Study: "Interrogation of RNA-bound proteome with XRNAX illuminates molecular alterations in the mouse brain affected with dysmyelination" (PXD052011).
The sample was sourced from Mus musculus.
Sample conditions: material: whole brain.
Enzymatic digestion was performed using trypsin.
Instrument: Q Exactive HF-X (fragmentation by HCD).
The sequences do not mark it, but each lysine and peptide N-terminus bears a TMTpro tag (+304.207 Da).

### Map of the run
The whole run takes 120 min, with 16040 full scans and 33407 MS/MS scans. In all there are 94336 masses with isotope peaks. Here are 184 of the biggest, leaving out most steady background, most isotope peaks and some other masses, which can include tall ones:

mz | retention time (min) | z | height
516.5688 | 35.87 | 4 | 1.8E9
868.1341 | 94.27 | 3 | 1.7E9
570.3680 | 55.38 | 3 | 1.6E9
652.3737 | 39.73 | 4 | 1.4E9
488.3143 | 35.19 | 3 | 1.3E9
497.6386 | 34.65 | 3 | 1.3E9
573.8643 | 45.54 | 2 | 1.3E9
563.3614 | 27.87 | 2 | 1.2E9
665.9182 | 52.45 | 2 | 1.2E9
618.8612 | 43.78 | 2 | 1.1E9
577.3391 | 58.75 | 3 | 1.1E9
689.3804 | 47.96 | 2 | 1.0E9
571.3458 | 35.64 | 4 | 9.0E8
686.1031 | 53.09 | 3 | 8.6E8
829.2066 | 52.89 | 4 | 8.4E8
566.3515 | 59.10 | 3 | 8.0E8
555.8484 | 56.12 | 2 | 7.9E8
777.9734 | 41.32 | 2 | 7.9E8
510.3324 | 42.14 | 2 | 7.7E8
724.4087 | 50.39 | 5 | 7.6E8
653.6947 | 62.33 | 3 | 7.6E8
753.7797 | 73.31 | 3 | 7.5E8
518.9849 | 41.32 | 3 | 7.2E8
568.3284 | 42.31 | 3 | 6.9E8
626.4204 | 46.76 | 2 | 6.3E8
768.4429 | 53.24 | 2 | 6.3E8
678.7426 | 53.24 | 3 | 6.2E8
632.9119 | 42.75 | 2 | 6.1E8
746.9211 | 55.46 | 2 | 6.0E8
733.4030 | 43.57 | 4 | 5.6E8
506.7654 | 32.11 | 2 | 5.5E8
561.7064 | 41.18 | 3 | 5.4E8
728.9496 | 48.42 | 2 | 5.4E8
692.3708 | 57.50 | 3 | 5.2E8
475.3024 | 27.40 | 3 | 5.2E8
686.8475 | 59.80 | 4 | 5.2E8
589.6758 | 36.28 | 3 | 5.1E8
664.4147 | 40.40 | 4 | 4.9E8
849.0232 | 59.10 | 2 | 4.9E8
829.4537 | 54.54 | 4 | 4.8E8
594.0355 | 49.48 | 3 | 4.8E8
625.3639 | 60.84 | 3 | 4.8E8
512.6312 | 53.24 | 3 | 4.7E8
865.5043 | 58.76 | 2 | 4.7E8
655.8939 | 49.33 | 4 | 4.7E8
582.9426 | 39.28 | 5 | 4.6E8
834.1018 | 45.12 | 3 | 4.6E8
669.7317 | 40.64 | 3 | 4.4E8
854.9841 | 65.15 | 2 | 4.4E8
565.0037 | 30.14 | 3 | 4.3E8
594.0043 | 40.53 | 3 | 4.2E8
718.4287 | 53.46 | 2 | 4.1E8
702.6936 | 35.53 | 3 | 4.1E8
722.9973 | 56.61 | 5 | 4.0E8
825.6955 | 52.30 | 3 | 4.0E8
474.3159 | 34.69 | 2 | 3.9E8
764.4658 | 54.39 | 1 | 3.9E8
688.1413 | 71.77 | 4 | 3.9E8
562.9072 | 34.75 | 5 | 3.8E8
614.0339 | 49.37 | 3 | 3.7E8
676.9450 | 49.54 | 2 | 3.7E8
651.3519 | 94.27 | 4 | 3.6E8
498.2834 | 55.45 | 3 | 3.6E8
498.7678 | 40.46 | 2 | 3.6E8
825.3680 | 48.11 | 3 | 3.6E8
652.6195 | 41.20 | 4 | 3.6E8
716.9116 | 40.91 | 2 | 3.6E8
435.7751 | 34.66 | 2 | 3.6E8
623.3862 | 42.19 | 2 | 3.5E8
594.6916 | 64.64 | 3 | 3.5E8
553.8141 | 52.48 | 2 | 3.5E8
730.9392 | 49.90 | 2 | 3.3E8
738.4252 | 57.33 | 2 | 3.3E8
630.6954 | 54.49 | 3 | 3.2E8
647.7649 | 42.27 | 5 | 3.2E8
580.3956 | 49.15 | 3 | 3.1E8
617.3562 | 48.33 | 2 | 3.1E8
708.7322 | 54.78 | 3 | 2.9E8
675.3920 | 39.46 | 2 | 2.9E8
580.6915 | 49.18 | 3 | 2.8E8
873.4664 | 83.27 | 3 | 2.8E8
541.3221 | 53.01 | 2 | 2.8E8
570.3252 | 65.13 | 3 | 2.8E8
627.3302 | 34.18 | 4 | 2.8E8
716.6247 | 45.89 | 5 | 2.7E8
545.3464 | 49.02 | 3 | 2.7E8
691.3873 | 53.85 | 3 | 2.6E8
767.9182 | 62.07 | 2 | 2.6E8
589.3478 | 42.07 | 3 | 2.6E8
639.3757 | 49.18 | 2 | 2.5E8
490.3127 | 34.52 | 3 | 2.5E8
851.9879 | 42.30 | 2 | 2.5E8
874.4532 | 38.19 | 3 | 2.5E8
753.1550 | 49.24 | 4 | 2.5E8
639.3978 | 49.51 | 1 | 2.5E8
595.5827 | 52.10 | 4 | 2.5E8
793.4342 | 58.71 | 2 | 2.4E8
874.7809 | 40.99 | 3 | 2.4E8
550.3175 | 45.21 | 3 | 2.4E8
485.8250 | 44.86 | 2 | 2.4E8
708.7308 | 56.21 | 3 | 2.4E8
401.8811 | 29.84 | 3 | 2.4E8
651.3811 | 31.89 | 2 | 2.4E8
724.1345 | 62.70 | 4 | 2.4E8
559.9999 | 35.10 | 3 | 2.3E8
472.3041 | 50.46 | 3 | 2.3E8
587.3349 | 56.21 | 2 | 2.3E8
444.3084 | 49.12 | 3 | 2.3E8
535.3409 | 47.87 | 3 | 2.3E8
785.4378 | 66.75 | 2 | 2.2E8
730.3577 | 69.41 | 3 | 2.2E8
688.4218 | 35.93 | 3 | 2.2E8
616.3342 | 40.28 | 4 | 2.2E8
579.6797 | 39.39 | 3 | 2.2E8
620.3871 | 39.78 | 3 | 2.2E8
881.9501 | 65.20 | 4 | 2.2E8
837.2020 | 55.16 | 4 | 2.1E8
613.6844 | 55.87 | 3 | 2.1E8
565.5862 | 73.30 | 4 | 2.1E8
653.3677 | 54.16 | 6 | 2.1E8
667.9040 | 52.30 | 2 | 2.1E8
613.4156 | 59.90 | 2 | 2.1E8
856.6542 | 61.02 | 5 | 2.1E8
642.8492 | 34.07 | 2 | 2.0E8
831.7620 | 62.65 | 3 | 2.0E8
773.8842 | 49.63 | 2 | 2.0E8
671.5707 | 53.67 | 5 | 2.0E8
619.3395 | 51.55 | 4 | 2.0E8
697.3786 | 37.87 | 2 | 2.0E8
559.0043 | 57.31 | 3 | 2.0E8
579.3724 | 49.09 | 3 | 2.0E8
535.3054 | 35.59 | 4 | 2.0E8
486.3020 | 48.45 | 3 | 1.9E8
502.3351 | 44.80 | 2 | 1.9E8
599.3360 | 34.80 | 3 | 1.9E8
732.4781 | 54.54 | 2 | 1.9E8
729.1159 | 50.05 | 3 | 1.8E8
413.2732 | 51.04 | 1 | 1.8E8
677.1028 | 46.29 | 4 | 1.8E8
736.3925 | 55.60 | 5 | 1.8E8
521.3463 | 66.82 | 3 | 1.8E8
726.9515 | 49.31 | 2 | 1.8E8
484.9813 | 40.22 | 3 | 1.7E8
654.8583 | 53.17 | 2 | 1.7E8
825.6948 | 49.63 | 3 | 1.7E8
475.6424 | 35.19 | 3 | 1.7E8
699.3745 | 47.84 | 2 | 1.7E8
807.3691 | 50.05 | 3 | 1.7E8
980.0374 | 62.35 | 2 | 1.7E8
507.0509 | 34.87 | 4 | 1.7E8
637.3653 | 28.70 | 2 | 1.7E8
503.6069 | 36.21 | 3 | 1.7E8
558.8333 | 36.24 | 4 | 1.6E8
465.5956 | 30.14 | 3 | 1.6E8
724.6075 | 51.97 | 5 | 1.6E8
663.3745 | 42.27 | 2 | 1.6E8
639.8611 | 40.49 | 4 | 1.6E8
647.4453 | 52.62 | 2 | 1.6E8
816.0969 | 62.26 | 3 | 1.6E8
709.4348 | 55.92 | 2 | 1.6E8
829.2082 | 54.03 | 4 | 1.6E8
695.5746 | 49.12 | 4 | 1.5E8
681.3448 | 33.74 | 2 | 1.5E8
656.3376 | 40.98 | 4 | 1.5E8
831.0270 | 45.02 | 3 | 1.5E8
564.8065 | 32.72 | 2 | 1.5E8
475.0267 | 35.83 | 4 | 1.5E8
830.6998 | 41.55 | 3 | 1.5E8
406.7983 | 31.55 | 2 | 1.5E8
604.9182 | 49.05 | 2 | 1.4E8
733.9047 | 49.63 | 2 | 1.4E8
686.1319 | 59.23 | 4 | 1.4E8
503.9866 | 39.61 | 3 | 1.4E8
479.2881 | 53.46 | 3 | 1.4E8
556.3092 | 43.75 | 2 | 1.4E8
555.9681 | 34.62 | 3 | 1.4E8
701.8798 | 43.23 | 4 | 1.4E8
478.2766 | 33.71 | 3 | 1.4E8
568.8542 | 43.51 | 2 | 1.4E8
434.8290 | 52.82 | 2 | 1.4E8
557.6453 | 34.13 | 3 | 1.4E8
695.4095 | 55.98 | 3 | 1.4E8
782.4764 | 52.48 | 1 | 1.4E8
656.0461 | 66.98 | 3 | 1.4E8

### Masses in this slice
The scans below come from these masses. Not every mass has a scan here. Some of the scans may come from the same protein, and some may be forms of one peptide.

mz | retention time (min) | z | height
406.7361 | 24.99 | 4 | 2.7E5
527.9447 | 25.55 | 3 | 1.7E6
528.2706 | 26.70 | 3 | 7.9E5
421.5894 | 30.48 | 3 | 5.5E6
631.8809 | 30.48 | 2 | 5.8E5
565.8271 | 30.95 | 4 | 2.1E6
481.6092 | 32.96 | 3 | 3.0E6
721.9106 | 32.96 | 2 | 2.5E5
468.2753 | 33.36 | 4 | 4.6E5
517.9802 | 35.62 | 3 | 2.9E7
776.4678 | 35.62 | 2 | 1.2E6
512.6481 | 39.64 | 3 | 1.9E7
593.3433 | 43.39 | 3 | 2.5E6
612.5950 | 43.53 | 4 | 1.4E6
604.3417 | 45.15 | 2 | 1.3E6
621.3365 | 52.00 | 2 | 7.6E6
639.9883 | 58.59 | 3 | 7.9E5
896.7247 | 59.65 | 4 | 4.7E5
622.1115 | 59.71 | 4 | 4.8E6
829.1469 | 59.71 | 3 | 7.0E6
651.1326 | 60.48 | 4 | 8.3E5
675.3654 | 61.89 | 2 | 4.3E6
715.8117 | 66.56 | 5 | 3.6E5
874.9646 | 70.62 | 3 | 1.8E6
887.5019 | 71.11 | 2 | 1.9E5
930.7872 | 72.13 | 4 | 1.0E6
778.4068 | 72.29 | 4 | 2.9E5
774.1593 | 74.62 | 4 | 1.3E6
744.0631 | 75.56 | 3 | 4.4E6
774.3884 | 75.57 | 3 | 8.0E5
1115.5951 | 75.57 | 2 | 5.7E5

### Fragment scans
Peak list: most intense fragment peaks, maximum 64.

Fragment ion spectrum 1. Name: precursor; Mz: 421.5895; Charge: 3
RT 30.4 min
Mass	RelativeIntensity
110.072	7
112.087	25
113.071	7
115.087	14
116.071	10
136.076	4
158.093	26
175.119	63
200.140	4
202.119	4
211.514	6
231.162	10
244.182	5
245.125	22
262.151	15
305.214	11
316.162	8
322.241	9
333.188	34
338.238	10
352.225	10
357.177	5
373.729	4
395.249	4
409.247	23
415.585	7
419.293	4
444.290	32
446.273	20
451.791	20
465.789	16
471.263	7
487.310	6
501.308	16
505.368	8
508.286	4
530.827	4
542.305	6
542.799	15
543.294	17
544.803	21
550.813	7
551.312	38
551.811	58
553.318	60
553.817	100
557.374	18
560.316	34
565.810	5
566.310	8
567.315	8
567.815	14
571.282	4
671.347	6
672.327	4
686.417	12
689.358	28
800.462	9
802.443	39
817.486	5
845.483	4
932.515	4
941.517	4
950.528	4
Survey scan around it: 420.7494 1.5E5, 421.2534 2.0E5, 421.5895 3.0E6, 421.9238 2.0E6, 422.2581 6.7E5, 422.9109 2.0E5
Peaks accounted for: 175.119 y1, 262.151 y2, 333.188 y3, 446.273 y4, 560.316 y5, 689.358 y6, 802.443 y7, 231.162 b1++, 352.225 b3++, 817.486 b4, 409.247 b4++, 465.789 b5++, 501.308 b6++, 158.093 y1-NH3, 245.125 y2-NH3, 316.162 y3-NH3, 542.305 y5-H2O, 543.294 y5-NH3, 671.347 y6-H2O, 672.327 y6-NH3, 557.374 b2-NH3, 686.417 b3-NH3, 800.462 b4-NH3, 415.585 precursor-H2O+++, 357.177 internal LEN, 112.087 imm. R-NH3, 305.214 intact tag
Peptide call: RLENLASR
Probability correct: 99%
Other possibilities: none close

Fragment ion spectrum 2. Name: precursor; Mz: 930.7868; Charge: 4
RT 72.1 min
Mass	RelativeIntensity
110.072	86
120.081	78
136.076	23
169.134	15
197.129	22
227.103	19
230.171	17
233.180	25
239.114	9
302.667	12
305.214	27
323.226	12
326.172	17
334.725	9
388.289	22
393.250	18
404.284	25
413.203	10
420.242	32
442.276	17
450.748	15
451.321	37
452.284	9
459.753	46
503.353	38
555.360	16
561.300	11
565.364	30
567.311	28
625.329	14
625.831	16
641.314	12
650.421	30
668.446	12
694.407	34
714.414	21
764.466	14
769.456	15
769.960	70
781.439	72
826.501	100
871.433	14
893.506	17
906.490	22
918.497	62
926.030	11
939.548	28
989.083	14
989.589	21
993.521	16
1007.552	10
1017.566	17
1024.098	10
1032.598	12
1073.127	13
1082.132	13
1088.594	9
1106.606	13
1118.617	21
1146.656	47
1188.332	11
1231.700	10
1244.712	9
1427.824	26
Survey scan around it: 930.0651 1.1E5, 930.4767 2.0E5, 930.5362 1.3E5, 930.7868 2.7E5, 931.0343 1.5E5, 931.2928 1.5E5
Peaks accounted for: 451.321 y1, 565.364 y2, 694.407 y3, 781.439 y4, 918.497 y5, 459.753 y5++, 1017.566 y6, 1118.617 y7, 1231.700 y8, 1427.824 y10, 714.414 y10++, 420.242 b1, 567.311 b2, 906.490 b5, 993.521 b6, 1106.606 b7, 769.960 b8++, 826.501 b9++, 939.548 b11++, 989.083 b12++, 1032.598 b13++, 1082.132 b14++, 1146.656 b15++, 1244.712 b17++, 450.748 y5-H2O++, 1088.594 b7-H2O, 1073.127 b14-H2O++, 926.030 precursor-H2O++++, 169.134 internal PV-CO, 197.129 internal PV, 227.103 internal PE, 326.172 internal PEV, 413.203 internal PEVS, 641.314 internal PEVSVE, 110.072 imm. H, 120.081 imm. F, 305.214 intact tag, 989.589 b12++ isotope
Peptide call: DFPLESIKLPEVSVEPVLTVHSENK via the M+1 peak
Probability correct: 99%
Other possibilities: none close

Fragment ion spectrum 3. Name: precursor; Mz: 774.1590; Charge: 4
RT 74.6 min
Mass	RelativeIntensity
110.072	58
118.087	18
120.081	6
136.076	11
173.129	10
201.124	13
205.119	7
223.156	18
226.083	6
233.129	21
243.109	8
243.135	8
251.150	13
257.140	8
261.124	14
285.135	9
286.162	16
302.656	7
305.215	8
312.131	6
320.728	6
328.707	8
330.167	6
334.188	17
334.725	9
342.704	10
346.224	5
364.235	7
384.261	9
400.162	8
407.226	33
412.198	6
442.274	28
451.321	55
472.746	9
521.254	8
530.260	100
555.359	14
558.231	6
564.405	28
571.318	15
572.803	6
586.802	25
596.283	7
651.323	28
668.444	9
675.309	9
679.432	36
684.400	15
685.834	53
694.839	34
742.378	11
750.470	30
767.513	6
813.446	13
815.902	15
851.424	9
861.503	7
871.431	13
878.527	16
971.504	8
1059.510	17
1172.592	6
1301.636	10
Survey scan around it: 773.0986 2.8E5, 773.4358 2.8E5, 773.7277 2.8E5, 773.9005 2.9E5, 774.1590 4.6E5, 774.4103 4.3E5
Peaks accounted for: 451.321 y1, 564.405 y2, 679.432 y3, 750.470 y4, 878.527 y5, 442.274 b1, 571.318 b2, 286.162 b2++, 684.400 b3, 342.704 b3++, 813.446 b4, 407.226 b4++, 472.746 b5++, 1059.510 b6, 530.260 b6++, 1172.592 b7, 586.802 b7++, 1301.636 b8, 651.323 b8++, 694.839 b9++, 815.902 b11++, 851.424 b12++, 861.503 y5-NH3, 521.254 b6-H2O++, 685.834 b9-H2O++, 742.378 b10-H2O++, 173.129 internal SL-CO, 201.124 internal SL, 243.109 internal NQ, 243.135 internal EL, 330.167 internal LES, 110.072 imm. H, 305.215 intact tag
Peptide call: HELEMDLESLEAANQSLQADLK via the M+1 peak
Probability correct: 75%
Other possibilities: HELEMDLESLEAAN(deam)QSLQADLK (prob. 15%)
Deamidation and a 13C precursor both add about 1 Da.

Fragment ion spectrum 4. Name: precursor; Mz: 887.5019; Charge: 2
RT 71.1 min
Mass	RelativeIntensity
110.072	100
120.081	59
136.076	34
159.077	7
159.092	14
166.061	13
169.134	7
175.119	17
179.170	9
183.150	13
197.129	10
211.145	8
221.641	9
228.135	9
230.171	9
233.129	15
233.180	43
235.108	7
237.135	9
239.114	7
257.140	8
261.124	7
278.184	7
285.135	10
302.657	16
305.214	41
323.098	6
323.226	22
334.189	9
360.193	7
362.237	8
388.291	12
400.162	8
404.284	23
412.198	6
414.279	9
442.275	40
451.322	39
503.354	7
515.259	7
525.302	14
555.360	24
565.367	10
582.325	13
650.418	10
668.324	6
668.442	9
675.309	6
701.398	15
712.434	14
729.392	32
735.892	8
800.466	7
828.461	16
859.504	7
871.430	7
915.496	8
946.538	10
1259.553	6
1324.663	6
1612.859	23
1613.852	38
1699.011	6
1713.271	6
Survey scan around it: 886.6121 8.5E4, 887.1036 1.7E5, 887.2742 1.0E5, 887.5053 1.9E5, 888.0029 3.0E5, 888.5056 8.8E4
Peaks accounted for: 451.322 y1, 565.367 y2, 712.434 y3, 859.504 y4, 946.538 y5, 362.237 b1, 525.302 b2, 582.325 b3, 729.392 b4, 828.461 b5, 915.496 b6, 701.398 a4, 800.466 a5, 120.081 imm. F, 136.076 imm. Y, 305.214 intact tag
Peptide call: GYGFVSFFNK
Probability correct: 99%
Other possibilities: none close

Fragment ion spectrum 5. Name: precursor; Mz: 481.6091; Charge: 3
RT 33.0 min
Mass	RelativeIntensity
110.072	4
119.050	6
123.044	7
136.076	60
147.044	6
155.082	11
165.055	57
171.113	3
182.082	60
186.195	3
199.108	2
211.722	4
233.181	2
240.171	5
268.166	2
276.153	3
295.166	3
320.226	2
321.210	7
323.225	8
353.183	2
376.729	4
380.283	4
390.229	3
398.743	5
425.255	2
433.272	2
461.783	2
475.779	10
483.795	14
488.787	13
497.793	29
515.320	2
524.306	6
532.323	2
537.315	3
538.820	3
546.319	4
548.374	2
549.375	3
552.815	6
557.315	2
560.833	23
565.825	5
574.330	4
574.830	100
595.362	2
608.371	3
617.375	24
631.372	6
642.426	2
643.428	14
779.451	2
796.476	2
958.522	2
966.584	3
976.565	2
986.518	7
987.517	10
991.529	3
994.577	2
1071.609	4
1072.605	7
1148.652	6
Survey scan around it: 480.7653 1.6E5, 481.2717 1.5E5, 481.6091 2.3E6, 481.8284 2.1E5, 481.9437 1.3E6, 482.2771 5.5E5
Peaks accounted for: 182.082 y1, 295.166 y2, 796.476 b4, 398.743 b4++, 994.577 b6, 497.793 b6++, 546.319 b7++, 1148.652 b8, 574.830 b8++, 631.372 b9++, 779.451 b4-NH3, 390.229 b4-NH3++, 976.565 b6-H2O, 488.787 b6-H2O++, 537.315 b7-H2O++, 565.825 b8-H2O++, 966.584 a6, 155.082 internal PG, 171.113 internal GI, 199.108 internal TP, 268.166 internal PGI, 353.183 internal PTPG, 110.072 imm. H, 136.076 imm. Y
Peptide call: RPHTPTPGIY
Probability correct: 98%
Other possibilities: none close

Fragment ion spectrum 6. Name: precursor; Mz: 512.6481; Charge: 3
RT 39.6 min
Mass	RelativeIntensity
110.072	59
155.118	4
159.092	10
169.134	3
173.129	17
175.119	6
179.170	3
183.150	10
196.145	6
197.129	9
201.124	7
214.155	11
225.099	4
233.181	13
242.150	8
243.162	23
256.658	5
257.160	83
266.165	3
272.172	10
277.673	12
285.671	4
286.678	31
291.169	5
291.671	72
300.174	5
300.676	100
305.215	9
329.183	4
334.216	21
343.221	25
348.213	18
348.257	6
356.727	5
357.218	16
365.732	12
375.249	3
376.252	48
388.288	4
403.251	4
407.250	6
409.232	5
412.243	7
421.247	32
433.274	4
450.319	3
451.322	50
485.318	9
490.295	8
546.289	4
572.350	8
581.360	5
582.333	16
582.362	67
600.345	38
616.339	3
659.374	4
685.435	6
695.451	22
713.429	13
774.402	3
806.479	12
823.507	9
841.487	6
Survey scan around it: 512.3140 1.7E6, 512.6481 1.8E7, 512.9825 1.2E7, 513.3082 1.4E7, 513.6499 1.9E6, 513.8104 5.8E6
Peaks accounted for: 451.322 y1, 582.362 y2, 695.451 y3, 823.507 y4, 376.252 b1, 257.160 b2++, 600.345 b3, 300.676 b3++, 713.429 b4, 357.218 b4++, 841.487 b5, 421.247 b5++, 806.479 y4-NH3, 582.333 b3-H2O, 291.671 b3-H2O++, 348.213 b4-H2O++, 412.243 b5-H2O++, 348.257 a1, 485.318 a2, 572.350 a3, 685.435 a4, 173.129 internal SI-CO, 201.124 internal SI, 214.155 internal IQ-CO, 225.099 internal HS, 242.150 internal IQ, 329.183 internal SIQ, 110.072 imm. H, 305.215 intact tag
Peptide call: AHSIQIMK
Probability correct: 99%
Other possibilities: none close

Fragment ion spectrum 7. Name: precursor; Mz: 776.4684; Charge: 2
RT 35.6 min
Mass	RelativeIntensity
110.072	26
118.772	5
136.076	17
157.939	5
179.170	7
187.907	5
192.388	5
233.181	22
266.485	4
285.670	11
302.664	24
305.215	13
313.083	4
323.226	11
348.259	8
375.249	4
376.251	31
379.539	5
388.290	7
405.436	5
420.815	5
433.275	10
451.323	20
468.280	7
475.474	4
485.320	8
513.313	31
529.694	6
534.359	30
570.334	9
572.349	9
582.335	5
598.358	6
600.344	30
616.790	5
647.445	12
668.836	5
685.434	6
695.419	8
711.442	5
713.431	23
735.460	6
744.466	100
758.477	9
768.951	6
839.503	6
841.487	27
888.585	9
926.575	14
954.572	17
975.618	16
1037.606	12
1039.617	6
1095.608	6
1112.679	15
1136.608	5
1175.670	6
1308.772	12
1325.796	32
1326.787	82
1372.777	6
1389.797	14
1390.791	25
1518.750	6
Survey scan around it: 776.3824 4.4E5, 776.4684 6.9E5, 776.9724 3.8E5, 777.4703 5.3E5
Relative to scan 6, the neutral mass is about 16.00 Da heavier. Recurring here: that scan's b1, b3, b4, b5 and y1. Shifted by that mass: scan 6's y2 to 598.358, y3 to 711.442, y4 to 839.503.
Peaks accounted for: 451.323 y1, 598.358 y2, 711.442 y3, 839.503 y4, 1039.617 y6, 376.251 b1, 513.313 b2, 600.344 b3, 713.431 b4, 841.487 b5, 954.572 b6, 534.359 y2-CH4SO, 647.445 y3-CH4SO, 888.585 y5-CH4SO, 468.280 y5-NH3++, 975.618 y6-CH4SO, 1112.679 y7-CH4SO, 582.335 b3-H2O, 695.419 b4-H2O, 1037.606 b7-CH4SO, 348.259 a1, 485.320 a2, 572.349 a3, 685.434 a4, 926.575 a6, 744.466 precursor-CH4SO++, 110.072 imm. H, 305.215 intact tag
Peptide call: AHSIQIM(ox)K
Probability correct: 99%
Other possibilities: none close

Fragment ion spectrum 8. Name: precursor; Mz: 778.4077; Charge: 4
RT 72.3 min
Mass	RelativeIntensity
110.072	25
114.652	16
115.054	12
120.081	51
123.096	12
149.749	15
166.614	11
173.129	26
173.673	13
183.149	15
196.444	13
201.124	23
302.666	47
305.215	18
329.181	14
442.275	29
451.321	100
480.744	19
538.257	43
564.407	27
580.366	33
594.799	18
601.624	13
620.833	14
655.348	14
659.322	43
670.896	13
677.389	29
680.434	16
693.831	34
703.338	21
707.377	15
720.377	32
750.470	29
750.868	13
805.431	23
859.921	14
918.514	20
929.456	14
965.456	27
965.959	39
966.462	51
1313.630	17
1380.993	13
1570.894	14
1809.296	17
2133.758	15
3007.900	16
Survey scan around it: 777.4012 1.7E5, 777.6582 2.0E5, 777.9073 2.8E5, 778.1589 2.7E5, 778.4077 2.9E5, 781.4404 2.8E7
Peaks accounted for: 451.321 y1, 564.407 y2, 750.470 y4, 442.275 b1, 480.744 b5++, 538.257 b6++, 594.799 b7++, 659.322 b8++, 693.831 b9-H2O++, 329.181 internal QSL, 110.072 imm. H, 305.215 intact tag
Peptide call: HELEM(ox)DLESLEAANQSLQADLK via the M+2 peak
Probability correct: 40%
Other possibilities: HELEM(ox)DLESLEAAN(deam)QSLQADLK via the M+1 peak (prob. 30%); HELEM(ox)DLESLEAANQ(deam)SLQADLK via the M+1 peak (prob. 10%); HELEM(ox)DLESLEAANQSLQ(deam)ADLK via the M+1 peak (prob. 5%)
Deamidation and a 13C precursor both add about 1 Da.

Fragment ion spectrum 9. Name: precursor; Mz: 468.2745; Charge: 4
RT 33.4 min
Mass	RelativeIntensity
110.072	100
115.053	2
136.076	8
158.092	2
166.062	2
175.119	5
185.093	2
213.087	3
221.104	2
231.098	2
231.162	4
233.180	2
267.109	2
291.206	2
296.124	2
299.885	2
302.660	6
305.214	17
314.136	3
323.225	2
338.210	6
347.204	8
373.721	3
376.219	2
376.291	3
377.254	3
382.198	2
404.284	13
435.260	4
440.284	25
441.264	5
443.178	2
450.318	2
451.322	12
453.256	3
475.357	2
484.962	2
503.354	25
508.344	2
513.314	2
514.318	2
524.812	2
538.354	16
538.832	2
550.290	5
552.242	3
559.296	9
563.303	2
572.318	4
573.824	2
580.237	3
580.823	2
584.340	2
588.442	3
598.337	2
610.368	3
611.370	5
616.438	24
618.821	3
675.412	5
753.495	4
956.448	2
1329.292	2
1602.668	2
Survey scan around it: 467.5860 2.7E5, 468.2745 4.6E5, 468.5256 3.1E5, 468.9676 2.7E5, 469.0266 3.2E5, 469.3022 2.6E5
Peaks accounted for: 451.322 y1, 538.354 y2, 675.412 y3, 338.210 y3++, 453.256 y5++, 559.296 y7++, 404.284 b1, 503.354 b2, 616.438 b3, 753.495 b4, 377.254 b4++, 598.337 b8++, 550.290 y7-H2O++, 618.821 y8-H2O++, 524.812 b7-H2O++, 376.291 a1, 475.357 a2, 588.442 a3, 185.093 internal PD-CO, 213.087 internal PD, 231.098 internal TE, 267.109 internal EH, 296.124 internal PDT-H2O, 314.136 internal PDT, 443.178 internal PDTE, 580.237 internal PDTEH, 110.072 imm. H, 305.214 intact tag
Peptide call: VVLHPDTEHSK
Probability correct: 99%
Other possibilities: none close

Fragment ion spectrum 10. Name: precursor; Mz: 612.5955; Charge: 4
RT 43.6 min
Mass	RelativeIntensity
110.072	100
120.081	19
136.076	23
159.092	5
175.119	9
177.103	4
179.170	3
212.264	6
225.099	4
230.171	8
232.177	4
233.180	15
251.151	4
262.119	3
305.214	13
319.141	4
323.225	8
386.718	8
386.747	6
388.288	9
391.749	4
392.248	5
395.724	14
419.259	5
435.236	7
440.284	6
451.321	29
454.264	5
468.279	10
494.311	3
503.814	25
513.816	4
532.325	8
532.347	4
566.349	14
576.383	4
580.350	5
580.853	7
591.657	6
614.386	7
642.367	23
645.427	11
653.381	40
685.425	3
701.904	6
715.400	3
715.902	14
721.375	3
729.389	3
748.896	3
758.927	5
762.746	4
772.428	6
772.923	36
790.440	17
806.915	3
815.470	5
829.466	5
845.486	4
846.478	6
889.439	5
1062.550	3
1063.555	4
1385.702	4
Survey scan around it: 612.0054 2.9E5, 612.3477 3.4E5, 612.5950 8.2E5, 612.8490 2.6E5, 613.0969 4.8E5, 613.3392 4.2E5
Peaks accounted for: 451.321 y1, 566.349 y2, 653.381 y3, 790.440 y4, 395.724 y4++, 721.375 y10++, 503.814 b4++, 532.325 b5++, 642.367 b7++, 715.902 b8++, 772.923 b9++, 829.466 b10++, 772.428 y4-H2O, 386.718 y4-H2O++, 225.099 internal HS, 251.151 internal LH, 262.119 internal FN, 319.141 internal GFN, 110.072 imm. H, 120.081 imm. F, 136.076 imm. Y, 305.214 intact tag
Peptide call: KGPN(deam)GYGFNLHSDK
Probability correct: 95%
Other possibilities: none close

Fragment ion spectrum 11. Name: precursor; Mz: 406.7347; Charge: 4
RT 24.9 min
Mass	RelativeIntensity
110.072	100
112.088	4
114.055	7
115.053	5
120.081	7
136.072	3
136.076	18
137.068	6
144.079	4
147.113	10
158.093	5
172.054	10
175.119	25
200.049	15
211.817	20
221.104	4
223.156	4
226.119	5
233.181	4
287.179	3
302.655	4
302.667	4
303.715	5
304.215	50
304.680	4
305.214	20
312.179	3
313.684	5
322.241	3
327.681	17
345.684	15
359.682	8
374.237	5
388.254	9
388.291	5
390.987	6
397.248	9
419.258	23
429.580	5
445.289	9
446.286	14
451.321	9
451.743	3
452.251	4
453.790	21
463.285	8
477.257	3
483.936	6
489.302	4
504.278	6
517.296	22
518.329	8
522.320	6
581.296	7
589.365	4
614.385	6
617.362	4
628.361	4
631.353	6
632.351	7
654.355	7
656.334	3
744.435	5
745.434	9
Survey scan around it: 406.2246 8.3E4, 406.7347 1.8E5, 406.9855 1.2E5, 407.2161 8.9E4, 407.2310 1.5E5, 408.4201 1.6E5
Peaks accounted for: 175.119 y1, 304.215 y2++, 397.248 y4++, 453.790 y5++, 522.320 y6++, 452.251 b1, 581.296 b2, 359.682 b3++, 451.743 b5++, 483.936 b7+++, 158.093 y1-NH3, 517.296 b2-CH4SO, 654.355 b3-CH4SO, 110.072 imm. H, 112.088 imm. R-NH3, 305.214 intact tag
Peptide call: M(ox)EHIADKR
Probability correct: 99%
Other possibilities: none close

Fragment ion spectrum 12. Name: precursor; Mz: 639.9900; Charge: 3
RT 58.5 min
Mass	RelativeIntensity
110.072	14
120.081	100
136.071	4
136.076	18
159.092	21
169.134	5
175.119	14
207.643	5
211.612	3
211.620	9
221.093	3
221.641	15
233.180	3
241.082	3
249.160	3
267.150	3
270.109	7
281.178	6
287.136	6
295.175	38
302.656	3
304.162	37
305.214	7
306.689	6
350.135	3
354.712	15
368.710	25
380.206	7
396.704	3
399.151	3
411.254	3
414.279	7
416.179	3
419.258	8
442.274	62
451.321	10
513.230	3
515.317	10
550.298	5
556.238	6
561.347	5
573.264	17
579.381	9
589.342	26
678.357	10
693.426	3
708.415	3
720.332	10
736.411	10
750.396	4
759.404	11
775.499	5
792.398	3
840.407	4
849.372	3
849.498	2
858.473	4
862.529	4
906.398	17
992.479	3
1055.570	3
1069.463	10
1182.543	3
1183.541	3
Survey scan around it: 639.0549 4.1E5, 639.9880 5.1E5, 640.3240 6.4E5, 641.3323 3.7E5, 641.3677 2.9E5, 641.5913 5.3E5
Peaks accounted for: 175.119 y1, 304.162 y2, 573.264 y5, 287.136 y5++, 720.332 y6, 849.372 y7, 906.398 y8, 1069.463 y9, 1182.543 y10, 442.274 b1, 221.641 b1++, 589.342 b2, 295.175 b2++, 736.411 b3, 368.710 b3++, 849.498 b4, 556.238 y5-NH3, 414.279 a1, 561.347 a2, 708.415 a3, 221.093 internal YG, 270.109 internal PGD, 350.135 internal YGE, 399.151 internal PGDE, 110.072 imm. H, 120.081 imm. F, 136.076 imm. Y, 305.214 intact tag, 1183.541 y10 isotope
Peptide call: HFFLYGEFPGDER
Probability correct: 99%
Other possibilities: none close

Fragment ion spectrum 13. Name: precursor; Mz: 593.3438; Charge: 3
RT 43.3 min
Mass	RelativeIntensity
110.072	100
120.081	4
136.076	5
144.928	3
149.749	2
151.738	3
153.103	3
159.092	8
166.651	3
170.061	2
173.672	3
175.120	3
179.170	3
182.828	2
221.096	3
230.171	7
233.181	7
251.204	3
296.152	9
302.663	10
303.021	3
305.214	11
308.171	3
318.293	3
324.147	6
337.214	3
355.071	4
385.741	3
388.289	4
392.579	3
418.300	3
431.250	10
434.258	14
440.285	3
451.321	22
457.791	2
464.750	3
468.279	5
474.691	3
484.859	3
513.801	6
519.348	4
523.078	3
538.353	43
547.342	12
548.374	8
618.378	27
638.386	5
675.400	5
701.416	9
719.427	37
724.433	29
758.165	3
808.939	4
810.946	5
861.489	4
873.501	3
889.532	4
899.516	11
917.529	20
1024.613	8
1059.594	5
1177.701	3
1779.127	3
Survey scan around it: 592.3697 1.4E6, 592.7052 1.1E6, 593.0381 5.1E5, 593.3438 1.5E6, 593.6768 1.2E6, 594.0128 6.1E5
Peaks accounted for: 451.321 y1, 538.353 y2, 724.433 y3, 861.489 y4, 431.250 y4++, 1059.594 y6, 434.258 b1, 547.342 b2, 618.378 b3, 719.427 b4, 917.529 b6, 701.416 b4-H2O, 899.516 b6-H2O, 519.348 a2, 889.532 a6, 296.152 internal HW-CO, 324.147 internal HW, 110.072 imm. H, 159.092 imm. W, 305.214 intact tag
Peptide call: EIATPTHWSK
Probability correct: 99%
Other possibilities: none close

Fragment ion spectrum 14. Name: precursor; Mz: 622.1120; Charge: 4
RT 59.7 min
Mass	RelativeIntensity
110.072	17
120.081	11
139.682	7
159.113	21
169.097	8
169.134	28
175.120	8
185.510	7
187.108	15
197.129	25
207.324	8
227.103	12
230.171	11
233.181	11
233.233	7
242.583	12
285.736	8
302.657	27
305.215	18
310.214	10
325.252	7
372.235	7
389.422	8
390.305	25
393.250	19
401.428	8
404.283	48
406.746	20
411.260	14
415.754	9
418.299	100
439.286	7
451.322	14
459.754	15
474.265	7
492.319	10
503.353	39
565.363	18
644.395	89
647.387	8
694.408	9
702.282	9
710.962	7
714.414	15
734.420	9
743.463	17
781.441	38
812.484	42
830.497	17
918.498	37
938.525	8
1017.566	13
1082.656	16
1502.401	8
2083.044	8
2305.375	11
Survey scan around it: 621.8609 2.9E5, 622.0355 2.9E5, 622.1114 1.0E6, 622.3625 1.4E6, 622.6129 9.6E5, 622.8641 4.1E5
Peaks accounted for: 451.322 y1, 565.363 y2, 694.408 y3, 781.441 y4, 918.498 y5, 459.754 y5++, 1017.566 y6, 714.414 y10++, 418.299 b1, 644.395 b3, 743.463 b4, 830.497 b5, 812.484 b5-H2O, 390.305 a1, 159.113 internal VS-CO, 169.097 internal VS-H2O, 169.134 internal PV-CO, 187.108 internal VS, 197.129 internal PV, 227.103 internal PE, 310.214 internal PVL, 411.260 internal PVLT, 647.387 internal PVLTVH, 110.072 imm. H, 305.215 intact tag
Peptide call: LPEVSVEPVLTVHSENK
Probability correct: 99%
Other possibilities: none close

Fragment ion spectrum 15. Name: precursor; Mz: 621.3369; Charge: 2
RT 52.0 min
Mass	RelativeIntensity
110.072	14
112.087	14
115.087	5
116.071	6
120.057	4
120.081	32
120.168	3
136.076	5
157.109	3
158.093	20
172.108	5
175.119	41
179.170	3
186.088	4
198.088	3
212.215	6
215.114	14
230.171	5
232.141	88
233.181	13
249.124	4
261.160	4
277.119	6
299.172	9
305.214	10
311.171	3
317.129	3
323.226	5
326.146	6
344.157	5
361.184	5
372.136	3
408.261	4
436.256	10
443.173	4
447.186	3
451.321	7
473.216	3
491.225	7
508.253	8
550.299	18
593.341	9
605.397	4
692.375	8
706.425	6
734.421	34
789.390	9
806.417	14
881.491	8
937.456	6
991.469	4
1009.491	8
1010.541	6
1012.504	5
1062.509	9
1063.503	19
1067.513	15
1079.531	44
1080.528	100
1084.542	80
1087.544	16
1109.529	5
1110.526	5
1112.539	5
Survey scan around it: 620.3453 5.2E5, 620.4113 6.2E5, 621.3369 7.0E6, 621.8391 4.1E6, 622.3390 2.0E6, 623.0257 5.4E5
Peaks accounted for: 175.119 y1, 232.141 y2, 361.184 y3, 508.253 y4, 311.171 y5++, 692.375 y6, 806.417 y7, 436.256 b1, 550.299 b2, 734.421 b4, 881.491 b5, 1010.541 b6, 157.109 y1-H2O, 158.093 y1-NH3, 215.114 y2-NH3, 344.157 y3-NH3, 491.225 y4-NH3, 789.390 y7-NH3, 408.261 a1, 593.341 a3, 706.425 a4, 186.088 internal NA, 249.124 internal FE-CO, 261.160 internal LF, 277.119 internal FE, 299.172 internal NAL, 112.087 imm. R-NH3, 120.081 imm. F, 305.214 intact tag
Peptide call: MNALFEGR
Probability correct: 99%
Other possibilities: none close

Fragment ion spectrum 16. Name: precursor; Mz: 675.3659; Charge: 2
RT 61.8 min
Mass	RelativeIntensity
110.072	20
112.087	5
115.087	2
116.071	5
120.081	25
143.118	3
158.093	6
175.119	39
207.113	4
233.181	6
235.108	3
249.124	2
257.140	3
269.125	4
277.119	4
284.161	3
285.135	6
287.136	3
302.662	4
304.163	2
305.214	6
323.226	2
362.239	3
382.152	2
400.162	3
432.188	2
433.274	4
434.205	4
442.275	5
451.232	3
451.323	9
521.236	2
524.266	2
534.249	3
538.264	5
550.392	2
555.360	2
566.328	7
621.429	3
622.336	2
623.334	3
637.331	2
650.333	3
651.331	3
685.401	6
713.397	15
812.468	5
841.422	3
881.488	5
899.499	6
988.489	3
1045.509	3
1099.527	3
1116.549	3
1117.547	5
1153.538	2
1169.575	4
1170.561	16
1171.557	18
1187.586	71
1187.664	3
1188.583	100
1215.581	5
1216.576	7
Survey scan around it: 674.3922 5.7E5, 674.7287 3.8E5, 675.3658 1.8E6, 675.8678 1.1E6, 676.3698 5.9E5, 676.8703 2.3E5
Peaks accounted for: 175.119 y1, 304.163 y2, 451.232 y3, 538.264 y4, 637.331 y5, 841.422 y7, 988.489 y8, 362.239 b1, 566.328 b3, 713.397 b4, 812.468 b5, 899.499 b6, 158.093 y1-NH3, 287.136 y2-NH3, 434.205 y3-NH3, 521.236 y4-NH3, 881.488 b6-H2O, 685.401 a4, 112.087 imm. R-NH3, 120.081 imm. F, 305.214 intact tag
Peptide call: GFGFVSFER
Probability correct: 99%
Other possibilities: none close

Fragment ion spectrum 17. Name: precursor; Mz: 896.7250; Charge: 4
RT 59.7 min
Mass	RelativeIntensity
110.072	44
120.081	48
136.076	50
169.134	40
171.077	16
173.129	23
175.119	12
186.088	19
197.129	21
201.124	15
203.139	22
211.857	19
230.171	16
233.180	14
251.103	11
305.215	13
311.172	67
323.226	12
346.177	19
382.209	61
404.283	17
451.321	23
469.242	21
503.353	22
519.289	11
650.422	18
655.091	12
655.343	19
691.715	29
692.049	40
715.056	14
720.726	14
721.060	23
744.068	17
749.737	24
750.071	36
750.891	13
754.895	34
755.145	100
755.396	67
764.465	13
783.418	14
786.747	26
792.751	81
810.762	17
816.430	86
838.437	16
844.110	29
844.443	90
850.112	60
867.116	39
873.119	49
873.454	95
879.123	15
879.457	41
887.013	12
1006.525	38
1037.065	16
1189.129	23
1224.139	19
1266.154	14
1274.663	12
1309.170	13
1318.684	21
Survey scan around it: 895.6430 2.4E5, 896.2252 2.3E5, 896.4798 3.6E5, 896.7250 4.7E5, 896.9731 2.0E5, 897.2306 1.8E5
Peaks accounted for: 203.139 y2, 887.013 b7++, 1037.065 b10++, 691.715 b10+++, 720.726 b11+++, 749.737 b12+++, 792.751 b13+++, 1224.139 b14++, 816.430 b14+++, 1274.663 b15++, 850.112 b15+++, 879.123 b16+++, 1266.154 b15-NH3++, 1309.170 b16-H2O++, 311.172 internal PVN, 382.209 internal PVNA, 136.076 imm. Y, 305.215 intact tag, 692.049 b10+++ isotope, 721.060 b11+++ isotope, 750.071 b12+++ isotope, 879.457 b16+++ isotope
Peptide call: KDKEETEGNESSEATSPVNAIYSLA via the M+2 peak
Probability correct: 45%
Other possibilities: KDKEETEGNESSEATSPVN(deam)AIYSLA via the M+1 peak (prob. 5%)
Deamidation and a 13C precursor both add about 1 Da.

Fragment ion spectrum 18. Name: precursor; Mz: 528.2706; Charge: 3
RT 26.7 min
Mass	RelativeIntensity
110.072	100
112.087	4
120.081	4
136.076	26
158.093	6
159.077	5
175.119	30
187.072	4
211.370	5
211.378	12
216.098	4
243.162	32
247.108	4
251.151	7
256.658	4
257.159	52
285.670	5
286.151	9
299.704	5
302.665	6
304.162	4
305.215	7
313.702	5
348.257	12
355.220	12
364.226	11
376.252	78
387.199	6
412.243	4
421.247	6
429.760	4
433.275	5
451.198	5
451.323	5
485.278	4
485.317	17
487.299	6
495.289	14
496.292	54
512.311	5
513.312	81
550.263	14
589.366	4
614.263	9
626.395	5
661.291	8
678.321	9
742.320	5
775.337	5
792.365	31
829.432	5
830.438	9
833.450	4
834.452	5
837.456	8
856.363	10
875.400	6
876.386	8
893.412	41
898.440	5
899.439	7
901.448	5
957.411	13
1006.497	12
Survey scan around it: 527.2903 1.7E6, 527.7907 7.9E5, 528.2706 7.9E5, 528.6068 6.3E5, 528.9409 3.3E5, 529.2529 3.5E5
Peaks accounted for: 175.119 y1, 304.162 y2, 451.198 y3, 614.263 y4, 742.320 y5, 856.363 y6, 957.411 y7, 376.252 b1, 513.312 b2, 257.159 b2++, 626.395 b3, 313.702 b3++, 364.226 b4++, 421.247 b5++, 485.278 b6++, 158.093 y1-NH3, 286.151 y2-H2O, 387.199 y3-CH4SO, 550.263 y4-CH4SO, 678.321 y5-CH4SO, 792.365 y6-CH4SO, 893.412 y7-CH4SO, 1006.497 y8-CH4SO, 355.220 b4-H2O++, 412.243 b5-H2O++, 348.257 a1, 485.317 a2, 216.098 internal TN, 251.151 internal HL, 110.072 imm. H, 112.087 imm. R-NH3, 136.076 imm. Y, 305.215 intact tag
Peptide call: AHLTNQYM(ox)Q(deam)R
Probability correct: 99%
Other possibilities: none close

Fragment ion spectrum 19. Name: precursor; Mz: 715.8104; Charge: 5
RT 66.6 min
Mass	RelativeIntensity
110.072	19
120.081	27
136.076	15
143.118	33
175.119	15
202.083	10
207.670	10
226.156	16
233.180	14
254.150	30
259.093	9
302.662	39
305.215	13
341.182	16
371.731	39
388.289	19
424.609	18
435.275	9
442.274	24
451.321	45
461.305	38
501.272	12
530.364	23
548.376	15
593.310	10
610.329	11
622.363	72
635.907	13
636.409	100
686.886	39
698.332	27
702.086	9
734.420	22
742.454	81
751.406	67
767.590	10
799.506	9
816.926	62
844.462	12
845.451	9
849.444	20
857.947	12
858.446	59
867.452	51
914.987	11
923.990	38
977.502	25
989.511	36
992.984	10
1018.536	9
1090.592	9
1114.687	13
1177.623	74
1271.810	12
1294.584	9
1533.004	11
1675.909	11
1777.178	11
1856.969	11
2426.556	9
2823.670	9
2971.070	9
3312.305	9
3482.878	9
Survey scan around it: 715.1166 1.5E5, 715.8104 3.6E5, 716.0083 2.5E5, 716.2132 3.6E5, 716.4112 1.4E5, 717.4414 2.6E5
Peaks accounted for: 451.321 y1, 742.454 y4, 371.731 y4++, 1271.810 y6, 636.409 y6++, 424.609 y6+++, 799.506 y9++, 698.332 b3, 622.363 b5++, 686.886 b6++, 751.406 b7++, 816.926 b8++, 867.452 b9++, 923.990 b10++, 989.511 b11++, 858.446 b9-H2O++, 914.987 b10-H2O++, 259.093 internal EE, 530.364 internal PK, 110.072 imm. H, 136.076 imm. Y, 305.215 intact tag
Peptide call: YDDLKEEMTLMLNVPKPGHK
Probability correct: 99%
Other possibilities: none close

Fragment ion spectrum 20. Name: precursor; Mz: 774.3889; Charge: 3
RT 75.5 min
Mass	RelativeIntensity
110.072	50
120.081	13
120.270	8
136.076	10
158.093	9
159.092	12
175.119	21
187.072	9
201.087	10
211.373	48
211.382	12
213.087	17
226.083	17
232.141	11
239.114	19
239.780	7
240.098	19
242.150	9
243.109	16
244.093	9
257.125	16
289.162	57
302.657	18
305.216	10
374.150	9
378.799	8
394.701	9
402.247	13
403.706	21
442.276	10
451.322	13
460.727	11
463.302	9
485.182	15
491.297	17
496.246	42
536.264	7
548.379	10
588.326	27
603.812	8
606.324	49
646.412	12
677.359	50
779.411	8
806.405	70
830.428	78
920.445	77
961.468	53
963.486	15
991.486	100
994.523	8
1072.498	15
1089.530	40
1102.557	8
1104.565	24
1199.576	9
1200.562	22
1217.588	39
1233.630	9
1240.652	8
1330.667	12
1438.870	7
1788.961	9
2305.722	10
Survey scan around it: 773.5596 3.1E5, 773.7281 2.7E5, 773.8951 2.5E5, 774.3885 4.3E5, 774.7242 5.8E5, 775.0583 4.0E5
Peaks accounted for: 175.119 y1, 232.141 y2, 289.162 y3, 402.247 y4, 588.326 y5, 830.428 y8, 961.468 y9, 1089.530 y10, 1217.588 y11, 1330.667 y12, 491.297 b1, 606.324 b2, 677.359 b3, 806.405 b4, 920.445 b5, 991.486 b6, 1104.565 b7, 158.093 y1-NH3, 1072.498 y10-NH3, 1200.562 y11-NH3, 463.302 a1, 963.486 a6, 187.072 internal DA, 201.087 internal AE, 226.083 internal EN-H2O, 242.150 internal IQ, 243.109 internal GGQ, 244.093 internal EN, 257.125 internal QQ, 374.150 internal QMGG, 159.092 imm. W, 305.216 intact tag
Peptide call: WDAENAIQQMGGQWLGGR
Probability correct: 99%
Other possibilities: none close

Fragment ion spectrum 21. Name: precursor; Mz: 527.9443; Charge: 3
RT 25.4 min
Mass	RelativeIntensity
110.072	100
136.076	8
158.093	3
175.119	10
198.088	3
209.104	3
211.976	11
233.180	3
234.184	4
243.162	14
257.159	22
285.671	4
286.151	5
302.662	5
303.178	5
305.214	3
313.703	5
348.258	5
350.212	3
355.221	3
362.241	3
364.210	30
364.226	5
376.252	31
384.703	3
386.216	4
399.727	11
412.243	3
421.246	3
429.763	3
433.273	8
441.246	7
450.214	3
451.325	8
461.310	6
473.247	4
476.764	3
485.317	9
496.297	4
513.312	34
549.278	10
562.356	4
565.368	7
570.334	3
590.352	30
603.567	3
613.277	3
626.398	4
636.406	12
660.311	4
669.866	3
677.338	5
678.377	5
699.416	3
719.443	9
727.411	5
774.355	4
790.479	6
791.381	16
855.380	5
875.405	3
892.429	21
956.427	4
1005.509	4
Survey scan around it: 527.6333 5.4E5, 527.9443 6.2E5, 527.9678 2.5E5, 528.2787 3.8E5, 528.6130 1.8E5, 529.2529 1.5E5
Against scan 18, this peptide measures about 0.98 Da lighter. Shared peaks include scan 18's b1, b2, b2++, b3, b3++, b4++, b5++ and y1. Shifted by that mass: scan 18's y2 to 303.178, y3 to 450.214, y4 to 613.277, y6 to 855.380, y7 to 956.427.
Peaks accounted for: 175.119 y1, 303.178 y2, 450.214 y3, 613.277 y4, 855.380 y6, 956.427 y7, 376.252 b1, 513.312 b2, 257.159 b2++, 626.398 b3, 313.703 b3++, 364.226 b4++, 421.246 b5++, 158.093 y1-NH3, 286.151 y2-NH3, 386.216 y3-CH4SO, 549.278 y4-CH4SO, 677.338 y5-CH4SO, 791.381 y6-CH4SO, 892.429 y7-CH4SO, 1005.509 y8-CH4SO, 355.221 b4-H2O++, 412.243 b5-H2O++, 476.764 b6-NH3++, 348.258 a1, 485.317 a2, 110.072 imm. H, 136.076 imm. Y, 305.214 intact tag
Peptide call: AHLTNQYM(ox)QR
Probability correct: 99%
Other possibilities: none close

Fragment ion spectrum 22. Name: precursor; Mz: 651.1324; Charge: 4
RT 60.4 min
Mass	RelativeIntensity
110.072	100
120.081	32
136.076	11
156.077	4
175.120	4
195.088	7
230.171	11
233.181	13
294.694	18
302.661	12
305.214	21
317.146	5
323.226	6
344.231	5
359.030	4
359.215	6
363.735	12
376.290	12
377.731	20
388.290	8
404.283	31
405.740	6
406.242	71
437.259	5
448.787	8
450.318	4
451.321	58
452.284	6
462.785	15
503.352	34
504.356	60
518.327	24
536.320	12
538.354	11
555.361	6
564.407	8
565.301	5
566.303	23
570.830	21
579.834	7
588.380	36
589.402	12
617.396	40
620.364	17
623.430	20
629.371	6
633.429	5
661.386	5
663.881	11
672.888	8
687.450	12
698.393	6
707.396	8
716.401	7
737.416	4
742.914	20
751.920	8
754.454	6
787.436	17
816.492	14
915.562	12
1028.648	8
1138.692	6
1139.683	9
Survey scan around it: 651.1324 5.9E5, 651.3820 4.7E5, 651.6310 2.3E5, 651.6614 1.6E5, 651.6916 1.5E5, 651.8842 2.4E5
Peaks accounted for: 451.321 y1, 588.380 y2, 294.694 y2++, 687.450 y3, 344.231 y3++, 816.492 y4, 915.562 y5, 1028.648 y6, 404.283 b1, 518.327 b2, 617.396 b3, 754.454 b4, 377.731 b4++, 406.242 b5++, 462.785 b6++, 536.320 b7++, 579.834 b8++, 629.371 b9++, 672.888 b10++, 716.401 b11++, 751.920 b12++, 787.436 b13++, 570.830 b8-H2O++, 620.364 b9-H2O++, 663.881 b10-H2O++, 707.396 b11-H2O++, 742.914 b12-H2O++, 376.290 a1, 589.402 a3, 195.088 internal HG, 317.146 internal SSAA, 110.072 imm. H, 120.081 imm. F, 305.214 intact tag
Peptide call: VNVHGIFSVSSAALVEVHK
Probability correct: 99%
Other possibilities: none close

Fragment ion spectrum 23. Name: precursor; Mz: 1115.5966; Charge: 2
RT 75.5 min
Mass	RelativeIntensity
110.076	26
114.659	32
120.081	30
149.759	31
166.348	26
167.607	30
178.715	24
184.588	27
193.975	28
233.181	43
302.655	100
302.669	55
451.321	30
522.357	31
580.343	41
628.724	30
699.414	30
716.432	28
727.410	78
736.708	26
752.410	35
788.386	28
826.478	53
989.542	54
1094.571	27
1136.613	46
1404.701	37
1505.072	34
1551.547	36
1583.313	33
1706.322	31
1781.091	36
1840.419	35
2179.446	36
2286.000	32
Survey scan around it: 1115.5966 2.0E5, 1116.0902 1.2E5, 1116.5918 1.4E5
Peaks accounted for: 451.321 y1, 522.357 y2, 752.410 y4, 1094.571 y7, 1404.701 y9, 580.343 b3, 727.410 b4, 826.478 b5, 989.542 b6, 1136.613 b7, 699.414 a4, 120.081 imm. F
Peptide call: GFAFVYFENVDDAK
Probability correct: 99%
Other possibilities: none close

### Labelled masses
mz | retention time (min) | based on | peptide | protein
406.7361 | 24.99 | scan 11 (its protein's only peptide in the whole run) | M(ox)EHIADKR | Kcnj10 (rests on one peptide)
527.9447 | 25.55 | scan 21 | AHLTNQYM(ox)QR | Pabpc1
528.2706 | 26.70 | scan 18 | AHLTNQYM(ox)Q(deam)R | Pabpc1
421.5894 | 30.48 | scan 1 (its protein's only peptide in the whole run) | RLENLASR | Myo18a (rests on one peptide)
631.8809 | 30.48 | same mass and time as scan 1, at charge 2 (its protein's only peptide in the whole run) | RLENLASR | Myo18a (rests on one peptide)
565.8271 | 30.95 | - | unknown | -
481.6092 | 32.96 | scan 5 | RPHTPTPGIY | Tra2b
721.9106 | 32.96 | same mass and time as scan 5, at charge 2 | RPHTPTPGIY | Tra2b
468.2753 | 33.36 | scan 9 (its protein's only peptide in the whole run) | VVLHPDTEHSK | Rbm28 (rests on one peptide)
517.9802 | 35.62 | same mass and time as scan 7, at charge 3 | AHSIQIM(ox)K | Rpl18a
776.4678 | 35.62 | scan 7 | AHSIQIM(ox)K | Rpl18a
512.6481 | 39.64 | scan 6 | AHSIQIMK | Rpl18a
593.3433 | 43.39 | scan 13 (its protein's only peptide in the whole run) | EIATPTHWSK | Ccar1 (rests on one peptide)
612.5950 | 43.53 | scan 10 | KGPN(deam)GYGFNLHSDK | Nherf1
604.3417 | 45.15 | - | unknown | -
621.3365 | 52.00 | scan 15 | MNALFEGR | Pnn
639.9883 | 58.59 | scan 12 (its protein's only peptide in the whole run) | HFFLYGEFPGDER | Xrcc1 (rests on one peptide)
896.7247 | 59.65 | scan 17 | KDKEETEGNESSEATSPVNAIYSLA via the M+2 peak (only a guess) | Nfasc, if the peptide is right
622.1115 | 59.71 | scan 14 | LPEVSVEPVLTVHSENK | Pnn
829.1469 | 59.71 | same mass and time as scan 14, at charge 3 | LPEVSVEPVLTVHSENK | Pnn
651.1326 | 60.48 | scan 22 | VNVHGIFSVSSAALVEVHK | Hspa4
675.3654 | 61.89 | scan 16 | GFGFVSFER | Pabpc1
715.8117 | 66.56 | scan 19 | YDDLKEEMTLMLNVPKPGHK | Myo5a
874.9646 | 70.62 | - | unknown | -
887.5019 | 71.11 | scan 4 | GYGFVSFFNK | Tia1
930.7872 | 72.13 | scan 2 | DFPLESIKLPEVSVEPVLTVHSENK via the M+1 peak | Pnn
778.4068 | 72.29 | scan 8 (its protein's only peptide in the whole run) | HELEM(ox)DLESLEAANQSLQADLK via the M+2 peak (uncertain) | Myo18a (rests on one peptide)
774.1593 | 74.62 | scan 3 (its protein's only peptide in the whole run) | HELEMDLESLEAANQSLQADLK via the M+1 peak (uncertain) | Myo18a (rests on one peptide)
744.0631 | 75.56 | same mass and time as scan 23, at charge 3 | GFAFVYFENVDDAK | Tra2b
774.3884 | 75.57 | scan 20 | WDAENAIQQMGGQWLGGR | Tia1
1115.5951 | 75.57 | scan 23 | GFAFVYFENVDDAK | Tra2b

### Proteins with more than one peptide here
- Scans 1, 3 and 8: 2 peptides of Unconventional myosin-XVIIIa (Myo18a, Q9JMH9). These scans cover residues 1836-1843 and 1898-1919 of its 2050 residues.
- Scans 2, 14 and 15: 3 peptides of Pinin (Pnn, O35691). These scans cover residues 262-269 and 537-561 of its 725 residues.
- Scans 4 and 20: 2 peptides of Cytotoxic granule associated RNA binding protein TIA1 (Tia1, P52912). These scans cover residues 148-175 of its 386 residues.
- Scans 5 and 23: 2 peptides of Transformer-2 protein homolog beta (Tra2b, P62996). These scans cover residues 160-173 and 198-207 of its 288 residues.
- Scans 16, 18 and 21: 2 peptides of Polyadenylate-binding protein 1 (Pabpc1, P29341). These scans cover residues 232-240 and 376-385 of its 636 residues.